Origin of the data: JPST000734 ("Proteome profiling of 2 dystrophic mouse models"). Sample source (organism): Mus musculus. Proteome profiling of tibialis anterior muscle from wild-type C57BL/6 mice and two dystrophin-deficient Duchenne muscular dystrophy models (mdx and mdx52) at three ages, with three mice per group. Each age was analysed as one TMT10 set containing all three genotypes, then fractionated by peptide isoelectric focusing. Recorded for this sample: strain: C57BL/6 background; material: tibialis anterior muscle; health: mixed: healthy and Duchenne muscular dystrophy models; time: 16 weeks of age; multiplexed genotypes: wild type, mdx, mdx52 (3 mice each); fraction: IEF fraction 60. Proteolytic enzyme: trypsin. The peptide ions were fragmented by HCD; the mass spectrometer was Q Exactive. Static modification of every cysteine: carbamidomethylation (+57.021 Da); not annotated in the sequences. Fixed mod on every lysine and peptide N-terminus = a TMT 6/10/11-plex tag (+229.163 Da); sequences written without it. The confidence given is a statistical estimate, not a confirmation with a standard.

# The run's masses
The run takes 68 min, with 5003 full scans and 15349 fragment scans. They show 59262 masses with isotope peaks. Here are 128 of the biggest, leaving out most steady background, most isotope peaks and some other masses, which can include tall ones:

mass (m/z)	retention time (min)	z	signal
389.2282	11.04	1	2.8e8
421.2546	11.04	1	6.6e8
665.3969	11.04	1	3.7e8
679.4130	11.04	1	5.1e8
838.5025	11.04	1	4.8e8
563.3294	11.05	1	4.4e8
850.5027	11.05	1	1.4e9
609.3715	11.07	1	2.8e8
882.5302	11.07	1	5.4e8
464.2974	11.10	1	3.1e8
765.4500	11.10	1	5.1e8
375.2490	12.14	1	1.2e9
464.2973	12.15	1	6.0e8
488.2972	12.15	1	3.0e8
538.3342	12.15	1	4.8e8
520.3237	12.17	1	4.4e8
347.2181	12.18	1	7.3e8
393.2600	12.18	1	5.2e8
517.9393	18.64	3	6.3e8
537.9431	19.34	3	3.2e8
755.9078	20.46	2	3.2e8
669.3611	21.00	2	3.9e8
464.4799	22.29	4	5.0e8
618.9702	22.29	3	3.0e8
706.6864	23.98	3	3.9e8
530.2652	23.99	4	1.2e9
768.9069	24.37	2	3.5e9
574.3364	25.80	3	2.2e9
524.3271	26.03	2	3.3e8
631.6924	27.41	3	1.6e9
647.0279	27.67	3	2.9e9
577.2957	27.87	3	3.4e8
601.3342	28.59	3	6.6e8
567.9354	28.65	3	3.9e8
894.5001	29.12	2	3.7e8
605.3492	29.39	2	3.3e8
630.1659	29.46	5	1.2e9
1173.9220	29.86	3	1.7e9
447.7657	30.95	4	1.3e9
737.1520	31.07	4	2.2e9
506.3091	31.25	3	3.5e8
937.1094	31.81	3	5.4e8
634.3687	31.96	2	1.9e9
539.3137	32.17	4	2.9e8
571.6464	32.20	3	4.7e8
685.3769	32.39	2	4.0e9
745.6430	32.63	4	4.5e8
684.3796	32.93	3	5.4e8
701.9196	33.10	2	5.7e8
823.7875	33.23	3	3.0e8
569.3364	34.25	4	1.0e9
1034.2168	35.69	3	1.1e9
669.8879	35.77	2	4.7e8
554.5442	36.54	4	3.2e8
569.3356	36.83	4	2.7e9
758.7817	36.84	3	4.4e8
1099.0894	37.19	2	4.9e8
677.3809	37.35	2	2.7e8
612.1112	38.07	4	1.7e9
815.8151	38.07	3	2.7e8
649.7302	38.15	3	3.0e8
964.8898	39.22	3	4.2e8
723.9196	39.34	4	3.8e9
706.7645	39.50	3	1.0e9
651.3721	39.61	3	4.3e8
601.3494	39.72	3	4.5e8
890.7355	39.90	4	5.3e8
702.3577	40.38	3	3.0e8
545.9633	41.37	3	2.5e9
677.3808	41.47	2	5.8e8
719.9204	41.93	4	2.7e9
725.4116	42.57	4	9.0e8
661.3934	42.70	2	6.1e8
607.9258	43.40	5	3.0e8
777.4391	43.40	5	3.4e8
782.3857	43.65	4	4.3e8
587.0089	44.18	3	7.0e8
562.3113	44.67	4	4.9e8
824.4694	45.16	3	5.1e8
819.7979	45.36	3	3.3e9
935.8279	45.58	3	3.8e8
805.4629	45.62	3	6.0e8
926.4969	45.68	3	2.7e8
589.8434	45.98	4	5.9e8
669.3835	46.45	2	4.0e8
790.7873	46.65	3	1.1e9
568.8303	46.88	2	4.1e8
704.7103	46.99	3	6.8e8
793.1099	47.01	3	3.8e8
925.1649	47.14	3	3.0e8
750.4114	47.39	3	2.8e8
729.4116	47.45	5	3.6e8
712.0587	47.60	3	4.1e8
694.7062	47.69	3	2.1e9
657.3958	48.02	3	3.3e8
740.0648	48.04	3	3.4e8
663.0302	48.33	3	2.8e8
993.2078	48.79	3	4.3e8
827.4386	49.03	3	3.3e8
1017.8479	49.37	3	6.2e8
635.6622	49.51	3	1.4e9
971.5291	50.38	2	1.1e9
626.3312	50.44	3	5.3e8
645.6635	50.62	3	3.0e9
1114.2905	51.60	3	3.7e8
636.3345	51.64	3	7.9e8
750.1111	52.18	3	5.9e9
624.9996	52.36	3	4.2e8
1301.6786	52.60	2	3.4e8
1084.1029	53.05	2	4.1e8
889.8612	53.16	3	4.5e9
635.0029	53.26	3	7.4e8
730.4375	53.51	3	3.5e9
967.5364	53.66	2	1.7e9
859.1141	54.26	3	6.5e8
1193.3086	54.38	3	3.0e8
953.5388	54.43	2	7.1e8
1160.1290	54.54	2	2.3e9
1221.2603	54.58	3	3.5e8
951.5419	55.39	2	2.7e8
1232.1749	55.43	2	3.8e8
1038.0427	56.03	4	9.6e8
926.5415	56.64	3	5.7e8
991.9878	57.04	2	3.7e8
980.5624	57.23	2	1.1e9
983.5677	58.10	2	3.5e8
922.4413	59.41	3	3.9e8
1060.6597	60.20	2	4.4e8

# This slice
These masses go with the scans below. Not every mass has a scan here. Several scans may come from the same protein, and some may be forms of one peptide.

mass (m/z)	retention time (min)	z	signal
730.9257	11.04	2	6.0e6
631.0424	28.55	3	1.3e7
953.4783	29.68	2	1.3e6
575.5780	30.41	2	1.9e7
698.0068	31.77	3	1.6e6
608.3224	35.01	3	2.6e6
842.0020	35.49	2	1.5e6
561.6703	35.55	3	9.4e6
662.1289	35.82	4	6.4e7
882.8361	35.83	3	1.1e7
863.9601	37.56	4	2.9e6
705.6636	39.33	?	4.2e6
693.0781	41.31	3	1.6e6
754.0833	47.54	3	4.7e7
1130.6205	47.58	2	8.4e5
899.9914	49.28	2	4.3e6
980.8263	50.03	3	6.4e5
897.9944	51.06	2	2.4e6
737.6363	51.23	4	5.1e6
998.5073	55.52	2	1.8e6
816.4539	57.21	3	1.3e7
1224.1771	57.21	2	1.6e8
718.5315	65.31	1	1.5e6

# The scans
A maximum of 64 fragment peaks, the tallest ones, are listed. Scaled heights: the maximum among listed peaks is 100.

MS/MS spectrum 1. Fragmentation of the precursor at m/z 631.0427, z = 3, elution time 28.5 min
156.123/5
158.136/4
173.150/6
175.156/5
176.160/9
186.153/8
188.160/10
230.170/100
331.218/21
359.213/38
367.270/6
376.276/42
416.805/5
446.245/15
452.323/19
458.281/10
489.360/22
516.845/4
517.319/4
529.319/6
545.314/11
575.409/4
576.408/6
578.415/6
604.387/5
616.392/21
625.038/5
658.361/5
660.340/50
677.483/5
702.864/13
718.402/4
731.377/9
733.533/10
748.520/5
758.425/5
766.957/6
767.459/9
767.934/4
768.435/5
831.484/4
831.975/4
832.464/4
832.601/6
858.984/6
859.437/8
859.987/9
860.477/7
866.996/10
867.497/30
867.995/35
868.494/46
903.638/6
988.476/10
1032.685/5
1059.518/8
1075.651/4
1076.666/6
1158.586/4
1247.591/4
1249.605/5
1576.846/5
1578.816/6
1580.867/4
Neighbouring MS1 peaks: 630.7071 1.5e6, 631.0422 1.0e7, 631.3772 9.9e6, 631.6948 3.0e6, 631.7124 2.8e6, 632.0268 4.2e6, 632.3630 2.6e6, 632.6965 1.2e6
Peak labels: 230.170 is cleaved tag | 660.340 is b_4 | 376.276 is y_1 | 359.213 is b_1 | 616.392 is y_7^2 | 331.218 is a_1 | 452.323 is y_4^2 | 446.245 is b_2 | 545.314 is b_3 | 988.476 is b_7 | 733.533 is y_2 | 767.459 is y_10^2+i | 731.377 is b_5 | 859.437 is b_6 | 1059.518 is b_8 | 766.957 is y_10^2 | 903.638 is y_4 | 832.601 is y_3 | 367.270 is y_2^2 | 416.805 is y_3^2 | 1032.685 is y_5 | 625.038 is parent-H2O^3 | 758.425 is b_10^2 | 516.845 is y_5^2 | 517.319 is a_3 | 1158.586 is b_9
Suggested sequence: ESVDAQEAVKK
Reliability: 0.99

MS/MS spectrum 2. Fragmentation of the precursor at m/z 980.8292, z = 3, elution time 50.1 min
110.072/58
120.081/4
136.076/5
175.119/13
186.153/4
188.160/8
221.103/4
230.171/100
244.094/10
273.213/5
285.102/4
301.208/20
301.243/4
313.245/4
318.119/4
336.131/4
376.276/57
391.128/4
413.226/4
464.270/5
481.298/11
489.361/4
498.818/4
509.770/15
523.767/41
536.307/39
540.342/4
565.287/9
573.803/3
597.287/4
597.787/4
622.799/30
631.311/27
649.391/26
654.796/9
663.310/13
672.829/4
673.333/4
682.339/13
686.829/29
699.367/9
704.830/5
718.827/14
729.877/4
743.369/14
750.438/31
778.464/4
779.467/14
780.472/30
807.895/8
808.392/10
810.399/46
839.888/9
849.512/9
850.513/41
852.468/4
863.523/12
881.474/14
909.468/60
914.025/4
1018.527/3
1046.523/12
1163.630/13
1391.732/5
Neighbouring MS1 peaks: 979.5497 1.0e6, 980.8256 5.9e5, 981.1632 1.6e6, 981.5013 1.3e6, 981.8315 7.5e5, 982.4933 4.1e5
Peak labels: 230.171 is cleaved tag | 909.468 is b_5 | 110.072 is imm H | 376.276 is y_1 | 810.399 is b_4 | 523.767 is b_6^2 | 536.307 is y_2 | 750.438 is y_4 | 649.391 is y_3 | 301.208 is b_1 | 881.474 is a_5 | 718.827 is b_9^2 | 682.339 is b_3 | 1163.630 is y_8 | 863.523 is y_5 | 1046.523 is b_6 | 244.094 is internal DQ | 839.888 is b_11^2 | 654.796 is b_8^2 | 464.270 is b_2 | 1391.732 is y_10 | 273.213 is a_1 | 136.076 is imm Y | 597.787 is b_7^2+i | 597.287 is b_7^2 | 391.128 is internal M[+15.9949]DQ | 285.102 is internal HM[+15.9949] | 1018.527 is a_6 | 573.803 is y_8-NH3^2
Suggested sequence: AYW[+31.9898]QVHM[+15.9949]DQLEVGNELTLCK
Reliability: 0.90

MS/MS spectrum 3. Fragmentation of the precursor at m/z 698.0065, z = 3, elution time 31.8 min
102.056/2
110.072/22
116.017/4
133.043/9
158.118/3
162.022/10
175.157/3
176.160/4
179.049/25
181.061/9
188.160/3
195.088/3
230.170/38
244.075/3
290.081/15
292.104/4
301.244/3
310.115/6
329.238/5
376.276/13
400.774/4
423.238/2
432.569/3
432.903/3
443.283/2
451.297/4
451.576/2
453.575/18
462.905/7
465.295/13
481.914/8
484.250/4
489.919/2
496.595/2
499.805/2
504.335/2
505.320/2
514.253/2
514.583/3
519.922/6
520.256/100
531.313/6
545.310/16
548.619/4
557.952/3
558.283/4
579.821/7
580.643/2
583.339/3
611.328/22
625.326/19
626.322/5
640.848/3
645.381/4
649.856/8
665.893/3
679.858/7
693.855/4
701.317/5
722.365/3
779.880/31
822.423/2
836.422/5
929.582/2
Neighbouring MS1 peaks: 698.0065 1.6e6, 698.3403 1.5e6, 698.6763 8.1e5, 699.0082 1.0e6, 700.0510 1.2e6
Peak labels: 230.170 is cleaved tag | 779.880 is b_9^2 | 179.049 is y_1 | 110.072 is imm H | 625.326 is b_6^2 | 545.310 is b_5^2 | 290.081 is y_2-H2O | 465.295 is b_4^2 | 133.043 is imm C(cam) | 310.115 is internal HGD | 329.238 is b_1 | 836.422 is b_10^2 | 400.774 is b_3^2 | 693.855 is b_7^2 | 301.244 is a_1 | 722.365 is b_8^2 | 102.056 is imm E | 443.283 is b_2 | 929.582 is b_4
Suggested sequence: VNKECCHGDLLEC
Reliability: 0.99

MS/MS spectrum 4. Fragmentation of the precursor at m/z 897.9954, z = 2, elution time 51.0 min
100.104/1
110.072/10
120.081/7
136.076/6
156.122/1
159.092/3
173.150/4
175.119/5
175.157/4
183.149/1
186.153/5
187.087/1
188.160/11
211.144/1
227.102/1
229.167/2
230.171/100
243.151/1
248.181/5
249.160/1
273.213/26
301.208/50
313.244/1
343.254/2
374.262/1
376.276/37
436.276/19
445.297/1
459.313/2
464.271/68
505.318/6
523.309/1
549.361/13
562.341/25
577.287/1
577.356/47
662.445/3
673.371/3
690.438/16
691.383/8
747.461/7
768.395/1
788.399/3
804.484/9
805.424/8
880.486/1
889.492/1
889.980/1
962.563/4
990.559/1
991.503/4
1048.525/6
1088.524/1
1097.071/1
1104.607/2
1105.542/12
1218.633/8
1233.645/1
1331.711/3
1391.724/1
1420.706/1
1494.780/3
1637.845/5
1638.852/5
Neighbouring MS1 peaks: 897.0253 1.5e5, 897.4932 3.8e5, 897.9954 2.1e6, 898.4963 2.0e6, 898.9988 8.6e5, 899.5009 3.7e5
Peak labels: 230.171 is cleaved tag | 464.271 is b_2 | 301.208 is b_1 | 577.356 is b_3 | 376.276 is y_1 | 273.213 is a_1 | 562.341 is y_3 | 436.276 is a_2 | 690.438 is b_4 | 549.361 is a_3 | 1105.542 is y_8 | 804.484 is b_6 | 691.383 is y_4 | 1218.633 is y_9 | 805.424 is y_5 | 747.461 is b_5 | 1048.525 is y_7 | 136.076 is imm Y | 505.318 is y_2 | 962.563 is a_7 | 991.503 is y_6 | 159.092 is imm W | 673.371 is y_4-H2O | 1331.711 is y_10 | 788.399 is y_5-NH3 | 1494.780 is y_11 | 662.445 is a_4 | 1104.607 is b_8 | 1088.524 is y_8-NH3 | 990.559 is b_7 | 1233.645 is b_9
Suggested sequence: AYLLGGWNEGEK
Reliability: 0.99

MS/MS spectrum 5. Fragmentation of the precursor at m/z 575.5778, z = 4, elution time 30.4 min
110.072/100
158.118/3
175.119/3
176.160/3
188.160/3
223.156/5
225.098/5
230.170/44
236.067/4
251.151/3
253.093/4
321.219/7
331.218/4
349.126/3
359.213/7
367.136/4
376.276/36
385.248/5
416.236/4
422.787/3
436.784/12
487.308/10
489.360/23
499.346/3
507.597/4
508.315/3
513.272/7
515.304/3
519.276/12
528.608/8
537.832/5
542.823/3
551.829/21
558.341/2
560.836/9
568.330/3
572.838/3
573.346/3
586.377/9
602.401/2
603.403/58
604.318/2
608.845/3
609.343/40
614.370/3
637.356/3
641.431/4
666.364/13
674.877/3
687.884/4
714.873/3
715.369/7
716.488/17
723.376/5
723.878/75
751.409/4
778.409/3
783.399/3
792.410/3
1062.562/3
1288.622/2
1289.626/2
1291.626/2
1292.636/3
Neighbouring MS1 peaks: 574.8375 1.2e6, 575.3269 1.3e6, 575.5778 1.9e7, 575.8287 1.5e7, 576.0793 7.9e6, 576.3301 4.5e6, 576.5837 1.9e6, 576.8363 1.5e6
Peak labels: 110.072 is imm H | 723.878 is b_9^2 | 603.403 is y_3 | 230.170 is cleaved tag | 609.343 is b_7^2 | 376.276 is y_1 | 489.360 is y_2 | 551.829 is b_6^2 | 716.488 is y_4 | 666.364 is b_8^2 | 436.784 is b_4^2 | 487.308 is b_5^2 | 586.377 is y_3-NH3 | 528.608 is b_10^3 | 715.369 is b_9-NH3^2 | 359.213 is b_1 | 225.098 is internal DH-CO | 223.156 is internal HI-CO | 331.218 is a_1 | 367.136 is internal NDH | 416.236 is b_2 | 253.093 is internal DH | 714.873 is b_9-H2O^2 | 792.410 is b_10^2 | 783.399 is b_10-H2O^2 | 515.304 is b_3 | 251.151 is internal HI | 542.823 is b_6-H2O^2 | 604.318 is b_12^3
Suggested sequence: EGVKTEN[+0.9840]NDHINLK
Reliability: 0.65
Alternatives: EGVKTENN[+0.9840]DHINLK (0.35)

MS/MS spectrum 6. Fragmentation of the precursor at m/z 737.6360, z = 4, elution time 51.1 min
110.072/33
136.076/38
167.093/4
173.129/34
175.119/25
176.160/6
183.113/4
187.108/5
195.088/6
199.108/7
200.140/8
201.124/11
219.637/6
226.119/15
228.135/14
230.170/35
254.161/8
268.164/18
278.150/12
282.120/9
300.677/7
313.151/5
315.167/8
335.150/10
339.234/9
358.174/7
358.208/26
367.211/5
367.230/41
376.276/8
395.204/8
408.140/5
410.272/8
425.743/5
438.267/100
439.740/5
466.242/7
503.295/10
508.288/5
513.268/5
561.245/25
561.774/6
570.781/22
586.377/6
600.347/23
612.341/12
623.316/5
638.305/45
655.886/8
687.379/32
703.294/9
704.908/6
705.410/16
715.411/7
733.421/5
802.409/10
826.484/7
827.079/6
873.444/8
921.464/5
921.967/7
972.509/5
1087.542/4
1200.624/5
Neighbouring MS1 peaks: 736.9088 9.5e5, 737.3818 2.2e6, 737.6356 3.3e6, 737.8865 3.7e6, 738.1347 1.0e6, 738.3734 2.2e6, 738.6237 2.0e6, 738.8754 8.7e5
Peak labels: 438.267 is b_2 | 367.230 is b_1 | 136.076 is imm Y | 230.170 is cleaved tag | 173.129 is internal IS-CO | 110.072 is imm H | 687.379 is y_6 | 358.208 is b_5-H2O^2 | 175.119 is y_1 | 600.347 is y_5 | 570.781 is b_8^2 | 268.164 is b_3^2 | 228.135 is internal NL | 201.124 is internal IS | 503.295 is y_4 | 802.409 is y_7 | 282.120 is internal SGH | 339.234 is a_1 | 703.294 is internal PPTYED | 395.204 is internal ISGH | 410.272 is a_2 | 873.444 is y_8 | 200.140 is internal NL-CO | 300.677 is y_5^2 | 199.108 is internal PT | 715.411 is b_5-H2O | 195.088 is internal GH | 219.637 is b_2^2 | 561.774 is b_8-H2O^2 | 367.211 is b_5^2 | 1200.624 is y_11 | 733.421 is b_5 | 408.140 is internal YED | 313.151 is internal PTN | 972.509 is y_9 | 513.268 is b_7^2 | 439.740 is b_6-H2O^2 | 183.113 is internal IS-H2O | 1087.542 is y_10 | 167.093 is internal GH-CO
Suggested sequence: HAPPTYEDVISGHILDVADSPTNLR with an M+1 precursor
Reliability: 0.99

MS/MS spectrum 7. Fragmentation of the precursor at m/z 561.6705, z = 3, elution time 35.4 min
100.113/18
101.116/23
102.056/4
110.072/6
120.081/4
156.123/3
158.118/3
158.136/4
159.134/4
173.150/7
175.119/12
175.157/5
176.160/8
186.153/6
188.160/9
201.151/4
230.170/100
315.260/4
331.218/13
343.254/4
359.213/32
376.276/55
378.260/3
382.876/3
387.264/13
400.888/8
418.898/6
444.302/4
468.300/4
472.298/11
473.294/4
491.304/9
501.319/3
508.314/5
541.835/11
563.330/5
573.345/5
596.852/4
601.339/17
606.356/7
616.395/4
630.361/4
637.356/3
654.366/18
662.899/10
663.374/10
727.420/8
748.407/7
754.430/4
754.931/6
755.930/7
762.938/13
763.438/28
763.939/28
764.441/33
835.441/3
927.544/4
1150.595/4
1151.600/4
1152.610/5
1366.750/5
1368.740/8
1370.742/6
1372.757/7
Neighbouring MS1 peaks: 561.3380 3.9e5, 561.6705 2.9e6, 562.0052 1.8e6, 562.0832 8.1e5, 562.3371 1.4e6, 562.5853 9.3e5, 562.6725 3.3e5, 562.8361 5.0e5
Peak labels: 230.170 is cleaved tag | 376.276 is y_1 | 359.213 is b_1 | 654.366 is b_7^2 | 601.339 is b_3 | 331.218 is a_1 | 541.835 is y_5^2 | 472.298 is b_2 | 662.899 is y_7^2 | 491.304 is y_2 | 606.356 is y_6^2 | 748.407 is b_4 | 573.345 is a_3 | 596.852 is b_6^2 | 473.294 is y_2-H2O | 102.056 is imm E | 468.300 is y_4^2 | 120.081 is imm F | 444.302 is a_2 | 835.441 is b_5
Suggested sequence: ELEFSKDK
Reliability: 0.99

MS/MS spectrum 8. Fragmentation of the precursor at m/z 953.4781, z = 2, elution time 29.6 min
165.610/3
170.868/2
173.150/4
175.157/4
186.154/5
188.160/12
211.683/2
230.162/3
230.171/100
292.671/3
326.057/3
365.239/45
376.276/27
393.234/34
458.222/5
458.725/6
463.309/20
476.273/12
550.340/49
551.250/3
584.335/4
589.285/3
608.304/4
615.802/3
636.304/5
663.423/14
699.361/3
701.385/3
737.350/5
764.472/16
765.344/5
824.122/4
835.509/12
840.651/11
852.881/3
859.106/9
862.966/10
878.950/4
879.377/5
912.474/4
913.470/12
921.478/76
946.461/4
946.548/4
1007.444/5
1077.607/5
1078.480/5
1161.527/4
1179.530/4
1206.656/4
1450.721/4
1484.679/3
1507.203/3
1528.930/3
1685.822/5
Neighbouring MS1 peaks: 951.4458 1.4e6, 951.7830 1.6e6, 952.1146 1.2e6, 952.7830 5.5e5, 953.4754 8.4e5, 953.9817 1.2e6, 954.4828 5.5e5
Peak labels: 230.171 is cleaved tag | 921.478 is parent-CH4SO^2 | 550.340 is y_3 | 365.239 is a_1 | 393.234 is b_1 | 376.276 is y_1 | 463.309 is y_2 | 764.472 is y_5 | 663.423 is y_4 | 835.509 is y_6 | 476.273 is b_2-CH4SO | 1007.444 is b_6-CH4SO | 765.344 is b_4-CH4SO | 1078.480 is b_7-CH4SO | 636.304 is b_3-CH4SO | 1077.607 is y_8 | 1179.530 is b_8-CH4SO | 1206.656 is y_9 | 946.548 is y_7-NH3
Suggested sequence: YM[+15.9949]CENQATISSK
Reliability: 0.99

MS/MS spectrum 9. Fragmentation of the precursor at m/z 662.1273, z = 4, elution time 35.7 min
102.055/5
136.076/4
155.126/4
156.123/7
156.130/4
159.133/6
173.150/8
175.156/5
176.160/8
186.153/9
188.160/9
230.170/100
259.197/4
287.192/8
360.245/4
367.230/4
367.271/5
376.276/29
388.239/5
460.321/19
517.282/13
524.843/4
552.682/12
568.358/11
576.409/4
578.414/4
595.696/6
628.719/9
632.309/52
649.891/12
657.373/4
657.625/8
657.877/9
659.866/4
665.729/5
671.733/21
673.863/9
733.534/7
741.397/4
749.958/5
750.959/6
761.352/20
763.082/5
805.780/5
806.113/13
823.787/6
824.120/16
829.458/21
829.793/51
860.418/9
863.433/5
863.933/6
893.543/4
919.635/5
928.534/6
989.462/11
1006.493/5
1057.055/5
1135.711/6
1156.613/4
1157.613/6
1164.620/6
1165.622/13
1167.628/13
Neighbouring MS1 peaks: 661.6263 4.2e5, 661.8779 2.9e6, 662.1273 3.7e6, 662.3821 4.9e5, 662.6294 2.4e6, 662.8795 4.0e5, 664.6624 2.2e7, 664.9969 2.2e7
Peak labels: 230.170 is cleaved tag | 376.276 is y_1 | 460.321 is y_4^2 | 657.877 is parent-H2O^4+i | 657.625 is parent-H2O^4 | 733.534 is y_2 | 919.635 is y_4 | 367.271 is y_2^2 | 102.055 is imm E | 524.843 is y_5^2
Suggested sequence: EM[+15.9949]ANAAQPSLLPEESVKK
Reliability: 0.90

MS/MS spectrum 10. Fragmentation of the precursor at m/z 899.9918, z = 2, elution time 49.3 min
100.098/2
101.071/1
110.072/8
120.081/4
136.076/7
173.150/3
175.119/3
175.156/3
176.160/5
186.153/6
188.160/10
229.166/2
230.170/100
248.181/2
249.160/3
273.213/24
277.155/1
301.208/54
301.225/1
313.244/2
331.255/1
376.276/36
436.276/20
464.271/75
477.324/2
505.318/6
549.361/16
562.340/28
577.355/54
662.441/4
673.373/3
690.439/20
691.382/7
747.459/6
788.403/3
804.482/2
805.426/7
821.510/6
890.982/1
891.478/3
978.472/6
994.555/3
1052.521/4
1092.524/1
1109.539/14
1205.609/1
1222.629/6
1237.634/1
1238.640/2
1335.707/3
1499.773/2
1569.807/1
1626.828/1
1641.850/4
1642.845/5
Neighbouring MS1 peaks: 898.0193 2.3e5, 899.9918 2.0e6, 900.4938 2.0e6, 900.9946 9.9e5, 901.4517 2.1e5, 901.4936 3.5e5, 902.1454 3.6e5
Against scan 4, the neutral mass is about 3.99 Da heavier. Shared peaks include scan 4's b_4, b_5, b_6, y_1, y_2, y_3, y_4 and y_5. Moved by the same mass: scan 4's b_7 to 994.555, b_9 to 1237.634, y_7 to 1052.521, y_8 to 1109.539, y_9 to 1222.629.
Peak labels: 230.170 is cleaved tag | 464.271 is b_2 | 301.208 is b_1 | 577.355 is b_3 | 376.276 is y_1 | 562.340 is y_3 | 273.213 is a_1 | 436.276 is a_2 | 690.439 is b_4 | 549.361 is a_3 | 1109.539 is y_8 | 805.426 is y_5 | 691.382 is y_4 | 136.076 is imm Y | 505.318 is y_2 | 1222.629 is y_9 | 978.472 is y_6-NH3 | 747.459 is b_5 | 662.441 is a_4 | 1052.521 is y_7 | 1335.707 is y_10 | 673.373 is y_4-H2O | 891.478 is parent-NH3^2 | 994.555 is b_7 | 249.160 is internal YL-CO | 788.403 is y_5-NH3 | 804.482 is b_6 | 1205.609 is y_9-NH3 | 1092.524 is y_8-NH3 | 277.155 is internal YL | 1237.634 is b_9 | 890.982 is parent-H2O^2
Suggested sequence: AYLLGGW[+3.9949]NEGEK
Reliability: 0.90

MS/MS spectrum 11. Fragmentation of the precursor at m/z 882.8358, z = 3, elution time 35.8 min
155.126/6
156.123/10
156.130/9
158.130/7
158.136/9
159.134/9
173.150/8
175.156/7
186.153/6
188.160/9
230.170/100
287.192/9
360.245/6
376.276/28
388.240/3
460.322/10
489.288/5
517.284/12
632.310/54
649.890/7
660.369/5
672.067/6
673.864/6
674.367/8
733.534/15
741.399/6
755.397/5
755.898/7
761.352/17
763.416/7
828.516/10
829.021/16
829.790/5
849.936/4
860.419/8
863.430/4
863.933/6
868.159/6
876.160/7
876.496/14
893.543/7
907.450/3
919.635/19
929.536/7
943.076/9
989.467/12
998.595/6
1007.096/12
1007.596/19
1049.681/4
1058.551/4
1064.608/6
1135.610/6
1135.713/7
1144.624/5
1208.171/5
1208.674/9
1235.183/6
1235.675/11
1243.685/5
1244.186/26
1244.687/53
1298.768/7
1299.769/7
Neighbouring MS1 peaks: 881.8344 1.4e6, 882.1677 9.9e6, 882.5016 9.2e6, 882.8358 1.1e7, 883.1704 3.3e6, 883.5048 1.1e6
Peak labels: 230.170 is cleaved tag | 376.276 is y_1 | 919.635 is y_4 | 733.534 is y_2 | 876.496 is parent-H2O^3 | 460.322 is y_4^2 | 1135.610 is b_17^2
Suggested sequence: EM[+15.9949]ANAAQPSLLPEESVKK with an M+1 precursor
Reliability: 0.30

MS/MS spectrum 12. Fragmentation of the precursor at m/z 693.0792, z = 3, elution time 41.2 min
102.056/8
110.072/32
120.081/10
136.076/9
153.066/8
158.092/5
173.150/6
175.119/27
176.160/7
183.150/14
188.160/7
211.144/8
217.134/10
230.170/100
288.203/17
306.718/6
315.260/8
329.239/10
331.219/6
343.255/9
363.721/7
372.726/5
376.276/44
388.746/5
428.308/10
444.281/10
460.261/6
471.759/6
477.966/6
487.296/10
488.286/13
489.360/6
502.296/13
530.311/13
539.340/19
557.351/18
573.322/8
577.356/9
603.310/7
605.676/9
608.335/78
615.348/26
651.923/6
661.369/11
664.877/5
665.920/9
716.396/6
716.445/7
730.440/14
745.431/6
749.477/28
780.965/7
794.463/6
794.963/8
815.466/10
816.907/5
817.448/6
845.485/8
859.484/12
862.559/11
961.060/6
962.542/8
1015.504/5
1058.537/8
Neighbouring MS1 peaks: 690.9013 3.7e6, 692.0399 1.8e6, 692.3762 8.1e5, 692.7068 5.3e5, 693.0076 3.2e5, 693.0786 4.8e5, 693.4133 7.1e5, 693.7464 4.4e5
Peak labels: 230.170 is cleaved tag | 608.335 is b_7^2 | 376.276 is y_1 | 749.477 is y_4 | 539.340 is y_2 | 502.296 is b_5^2 | 862.559 is y_5 | 487.296 is internal IPLY | 136.076 is imm Y | 102.056 is imm E | 331.219 is b_1 | 460.261 is b_2 | 664.877 is b_8^2
Suggested sequence: TEGKEPDIPLYK
Reliability: 0.99

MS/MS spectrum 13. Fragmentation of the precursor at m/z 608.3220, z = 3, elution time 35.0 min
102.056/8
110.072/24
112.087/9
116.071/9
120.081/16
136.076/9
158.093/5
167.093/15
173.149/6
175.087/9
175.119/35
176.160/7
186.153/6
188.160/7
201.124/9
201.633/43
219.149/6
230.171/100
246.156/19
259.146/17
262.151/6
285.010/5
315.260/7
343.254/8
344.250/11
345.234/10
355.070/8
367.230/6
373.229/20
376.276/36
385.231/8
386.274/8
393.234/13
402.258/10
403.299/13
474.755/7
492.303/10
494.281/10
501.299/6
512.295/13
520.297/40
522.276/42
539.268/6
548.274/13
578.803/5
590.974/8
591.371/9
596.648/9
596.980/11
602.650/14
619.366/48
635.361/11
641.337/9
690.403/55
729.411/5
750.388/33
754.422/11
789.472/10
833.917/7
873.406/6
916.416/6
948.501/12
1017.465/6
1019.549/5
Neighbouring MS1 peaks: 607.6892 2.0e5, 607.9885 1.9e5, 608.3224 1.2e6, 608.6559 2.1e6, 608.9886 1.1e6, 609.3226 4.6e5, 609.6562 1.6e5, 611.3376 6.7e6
Peak labels: 230.171 is cleaved tag | 690.403 is b_4 | 619.366 is b_3 | 201.633 is y_3^2 | 520.297 is b_2 | 175.119 is y_1 | 373.229 is b_1 | 246.156 is y_2 | 259.146 is y_4^2 | 120.081 is imm F | 602.650 is parent-NH3^3 | 492.303 is a_2 | 789.472 is b_5 | 345.234 is a_1 | 402.258 is y_3 | 112.087 is imm R-NH3 | 591.371 is a_3 | 385.231 is y_3-NH3 | 102.056 is imm E | 916.416 is y_8-NH3 | 1017.465 is y_9-NH3 | 158.093 is y_1-NH3
Suggested sequence: E[+14.0157]FVAVTGTEEDRAR
Reliability: 0.90

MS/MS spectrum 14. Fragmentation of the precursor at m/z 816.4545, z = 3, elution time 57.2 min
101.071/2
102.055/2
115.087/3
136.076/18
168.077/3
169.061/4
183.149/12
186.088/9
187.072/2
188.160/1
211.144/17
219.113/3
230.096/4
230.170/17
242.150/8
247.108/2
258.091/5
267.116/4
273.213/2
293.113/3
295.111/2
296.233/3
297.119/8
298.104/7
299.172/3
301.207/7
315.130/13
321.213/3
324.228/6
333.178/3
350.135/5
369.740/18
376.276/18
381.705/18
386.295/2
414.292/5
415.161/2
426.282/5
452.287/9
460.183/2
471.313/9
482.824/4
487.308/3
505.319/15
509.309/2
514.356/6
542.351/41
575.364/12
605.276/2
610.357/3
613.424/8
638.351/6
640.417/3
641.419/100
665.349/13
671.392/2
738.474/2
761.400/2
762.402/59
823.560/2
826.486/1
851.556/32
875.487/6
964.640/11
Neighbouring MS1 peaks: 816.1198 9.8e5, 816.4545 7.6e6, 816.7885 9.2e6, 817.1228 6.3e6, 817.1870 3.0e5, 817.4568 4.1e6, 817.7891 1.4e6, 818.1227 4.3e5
Peak labels: 641.419 is b_5 | 762.402 is y_4 | 542.351 is b_4 | 851.556 is b_7 | 136.076 is imm Y | 381.705 is y_4^2 | 376.276 is y_1 | 230.170 is cleaved tag | 211.144 is internal PL | 505.319 is y_2 | 665.349 is y_3 | 315.130 is internal QGE | 183.149 is internal PL-CO | 964.640 is b_8 | 471.313 is b_3 | 452.287 is internal PLIQ | 186.088 is internal QG | 613.424 is a_5 | 297.119 is internal QGE-H2O | 242.150 is internal IQ | 301.207 is b_1 | 638.351 is internal PLIQGE | 324.228 is internal PLI | 875.487 is y_5 | 514.356 is a_4 | 414.292 is b_2 | 258.091 is internal PC | 350.135 is internal GEY | 230.096 is internal PC-CO | 169.061 is internal GE-H2O | 267.116 is internal YM-CO | 299.172 is internal IQG | 293.113 is internal EY | 333.178 is y_3^2 | 487.308 is y_2-H2O | 509.309 is internal PLIQG | 101.071 is imm Q | 187.072 is internal GE | 823.560 is a_7 | 273.213 is a_1 | 102.055 is imm E | 295.111 is internal YM | 738.474 is b_6 | 386.295 is a_2
Suggested sequence: AIGAVPLIQGEYMIPCEK
Reliability: 0.99

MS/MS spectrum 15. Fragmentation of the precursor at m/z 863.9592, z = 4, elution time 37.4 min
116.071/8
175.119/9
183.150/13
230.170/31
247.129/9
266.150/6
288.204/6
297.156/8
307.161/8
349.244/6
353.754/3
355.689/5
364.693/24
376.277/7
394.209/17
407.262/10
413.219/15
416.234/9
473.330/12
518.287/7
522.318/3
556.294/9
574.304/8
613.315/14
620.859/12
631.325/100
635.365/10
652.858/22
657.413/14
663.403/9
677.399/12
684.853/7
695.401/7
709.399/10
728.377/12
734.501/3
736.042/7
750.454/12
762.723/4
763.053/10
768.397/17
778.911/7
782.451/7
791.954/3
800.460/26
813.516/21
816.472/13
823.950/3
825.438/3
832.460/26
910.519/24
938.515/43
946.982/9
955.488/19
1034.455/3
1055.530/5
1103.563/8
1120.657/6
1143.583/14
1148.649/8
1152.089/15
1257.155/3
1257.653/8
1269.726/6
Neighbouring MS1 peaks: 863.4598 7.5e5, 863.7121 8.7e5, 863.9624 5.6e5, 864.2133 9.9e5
Peak labels: 631.325 is b_5 | 938.515 is b_8 | 230.170 is cleaved tag | 910.519 is a_8 | 813.516 is y_5 | 955.488 is y_18^2 | 394.209 is internal PPAQ | 768.397 is y_22^3 | 1152.089 is y_22^2 | 613.315 is b_5-H2O | 657.413 is y_4 | 1143.583 is y_22-NH3^2 | 473.330 is y_2 | 728.377 is b_6 | 635.365 is y_10^2 | 407.262 is y_5^2 | 556.294 is b_4-H2O | 946.982 is y_18-NH3^2 | 416.234 is b_2 | 297.156 is internal PAQ | 1103.563 is y_21^2 | 1148.649 is b_10 | 1257.653 is y_24^2+i | 574.304 is b_4 | 376.277 is y_1 | 736.042 is y_21^3 | 1120.657 is a_10 | 266.150 is internal PPA | 1269.726 is y_10 | 1257.155 is y_24^2 | 825.438 is b_7
Suggested sequence: GEGTGPPLPLPPAQPGAEGGGDRGAGDRPSPK with an M+2 precursor
Reliability: 0.85

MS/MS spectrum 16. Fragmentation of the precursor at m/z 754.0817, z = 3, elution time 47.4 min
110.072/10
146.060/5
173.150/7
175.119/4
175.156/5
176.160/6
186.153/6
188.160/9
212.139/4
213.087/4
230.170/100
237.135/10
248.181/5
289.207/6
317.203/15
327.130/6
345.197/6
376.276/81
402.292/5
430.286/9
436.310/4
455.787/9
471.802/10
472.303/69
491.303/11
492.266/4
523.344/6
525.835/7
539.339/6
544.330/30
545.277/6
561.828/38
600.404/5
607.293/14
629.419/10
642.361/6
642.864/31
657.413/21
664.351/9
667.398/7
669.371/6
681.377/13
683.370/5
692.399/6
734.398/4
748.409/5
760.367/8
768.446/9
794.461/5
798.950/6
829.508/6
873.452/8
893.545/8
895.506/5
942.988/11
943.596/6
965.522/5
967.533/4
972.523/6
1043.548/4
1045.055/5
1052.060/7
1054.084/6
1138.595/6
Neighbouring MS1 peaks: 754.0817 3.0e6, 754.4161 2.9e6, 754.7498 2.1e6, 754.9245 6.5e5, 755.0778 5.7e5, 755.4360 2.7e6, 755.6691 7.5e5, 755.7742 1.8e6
Peak labels: 230.170 is cleaved tag | 376.276 is y_1 | 561.828 is b_8^2 | 544.330 is b_3 | 657.413 is b_4 | 317.203 is b_1 | 681.377 is y_3 | 491.303 is y_2 | 942.988 is b_14^2 | 629.419 is a_4 | 455.787 is b_6^2 | 664.351 is y_3-NH3 | 430.286 is b_2 | 893.545 is b_6-NH3 | 289.207 is a_1 | 1138.595 is y_7 | 972.523 is y_14^2 | 327.130 is internal PDN | 895.506 is y_5 | 794.461 is y_4 | 402.292 is a_2 | 748.409 is parent-NH3^3 | 683.370 is b_10^2
Suggested sequence: SINLPRPDNETLW[+3.9949]DK
Reliability: 0.90

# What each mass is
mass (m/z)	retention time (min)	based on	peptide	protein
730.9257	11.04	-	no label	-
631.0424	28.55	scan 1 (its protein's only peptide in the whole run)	ESVDAQEAVKK	Xirp2 (rests on one peptide)
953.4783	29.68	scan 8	YM[+15.9949]CENQATISSK	Alb
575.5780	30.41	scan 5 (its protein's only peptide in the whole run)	EGVKTEN[+0.9840]NDHINLK (site uncertain)	Sumo2 (rests on one peptide)
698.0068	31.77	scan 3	VNKECCHGDLLEC	Alb
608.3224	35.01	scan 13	E[+14.0157]FVAVTGTEEDRAR	Nsfl1c
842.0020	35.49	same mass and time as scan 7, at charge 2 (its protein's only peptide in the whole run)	ELEFSKDK	Yme1l1 (rests on one peptide)
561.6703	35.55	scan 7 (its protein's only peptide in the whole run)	ELEFSKDK	Yme1l1 (rests on one peptide)
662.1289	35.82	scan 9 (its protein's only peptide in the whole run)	EM[+15.9949]ANAAQPSLLPEESVKK	Zc3h8 (rests on one peptide)
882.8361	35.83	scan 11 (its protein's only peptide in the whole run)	EM[+15.9949]ANAAQPSLLPEESVKK with an M+1 precursor (only a guess)	Zc3h8, if the peptide is right (rests on one peptide)
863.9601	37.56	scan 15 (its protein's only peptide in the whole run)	GEGTGPPLPLPPAQPGAEGGGDRGAGDRPSPK with an M+2 precursor	Atad3a (rests on one peptide)
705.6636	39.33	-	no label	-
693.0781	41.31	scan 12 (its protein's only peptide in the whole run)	TEGKEPDIPLYK	Drosha (rests on one peptide)
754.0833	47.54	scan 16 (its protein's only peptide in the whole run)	SINLPRPDNETLW[+3.9949]DK	Phkb (rests on one peptide)
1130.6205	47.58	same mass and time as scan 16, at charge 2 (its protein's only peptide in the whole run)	SINLPRPDNETLW[+3.9949]DK	Phkb (rests on one peptide)
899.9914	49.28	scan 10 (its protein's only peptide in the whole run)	AYLLGGW[+3.9949]NEGEK	Klhl31 (rests on one peptide)
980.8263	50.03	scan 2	AYW[+31.9898]QVHM[+15.9949]DQLEVGNELTLCK	Ctsd
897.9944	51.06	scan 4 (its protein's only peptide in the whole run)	AYLLGGWNEGEK	Klhl31 (rests on one peptide)
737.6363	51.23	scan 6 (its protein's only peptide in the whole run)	HAPPTYEDVISGHILDVADSPTNLR with an M+1 precursor	Xirp2 (rests on one peptide)
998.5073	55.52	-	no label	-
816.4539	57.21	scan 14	AIGAVPLIQGEYMIPCEK	Ctsd
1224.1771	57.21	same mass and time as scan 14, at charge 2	AIGAVPLIQGEYMIPCEK	Ctsd
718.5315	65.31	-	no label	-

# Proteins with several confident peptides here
- Scans 1 and 6: 2 peptides of Xin actin-binding repeat-containing protein 2 (Xirp2, Q4U4S6). These scans cover residues 2994-3004 and 3187-3211 of its 3784 residues.
- Scans 2 and 14: 2 peptides of Cathepsin D (Ctsd, P18242). These scans cover residues 266-285 and 312-329 of its 410 residues.
- Scans 3 and 8: 2 peptides of Albumin (Alb, P07724). These scans cover residues 265-277 and 287-298 of its 608 residues.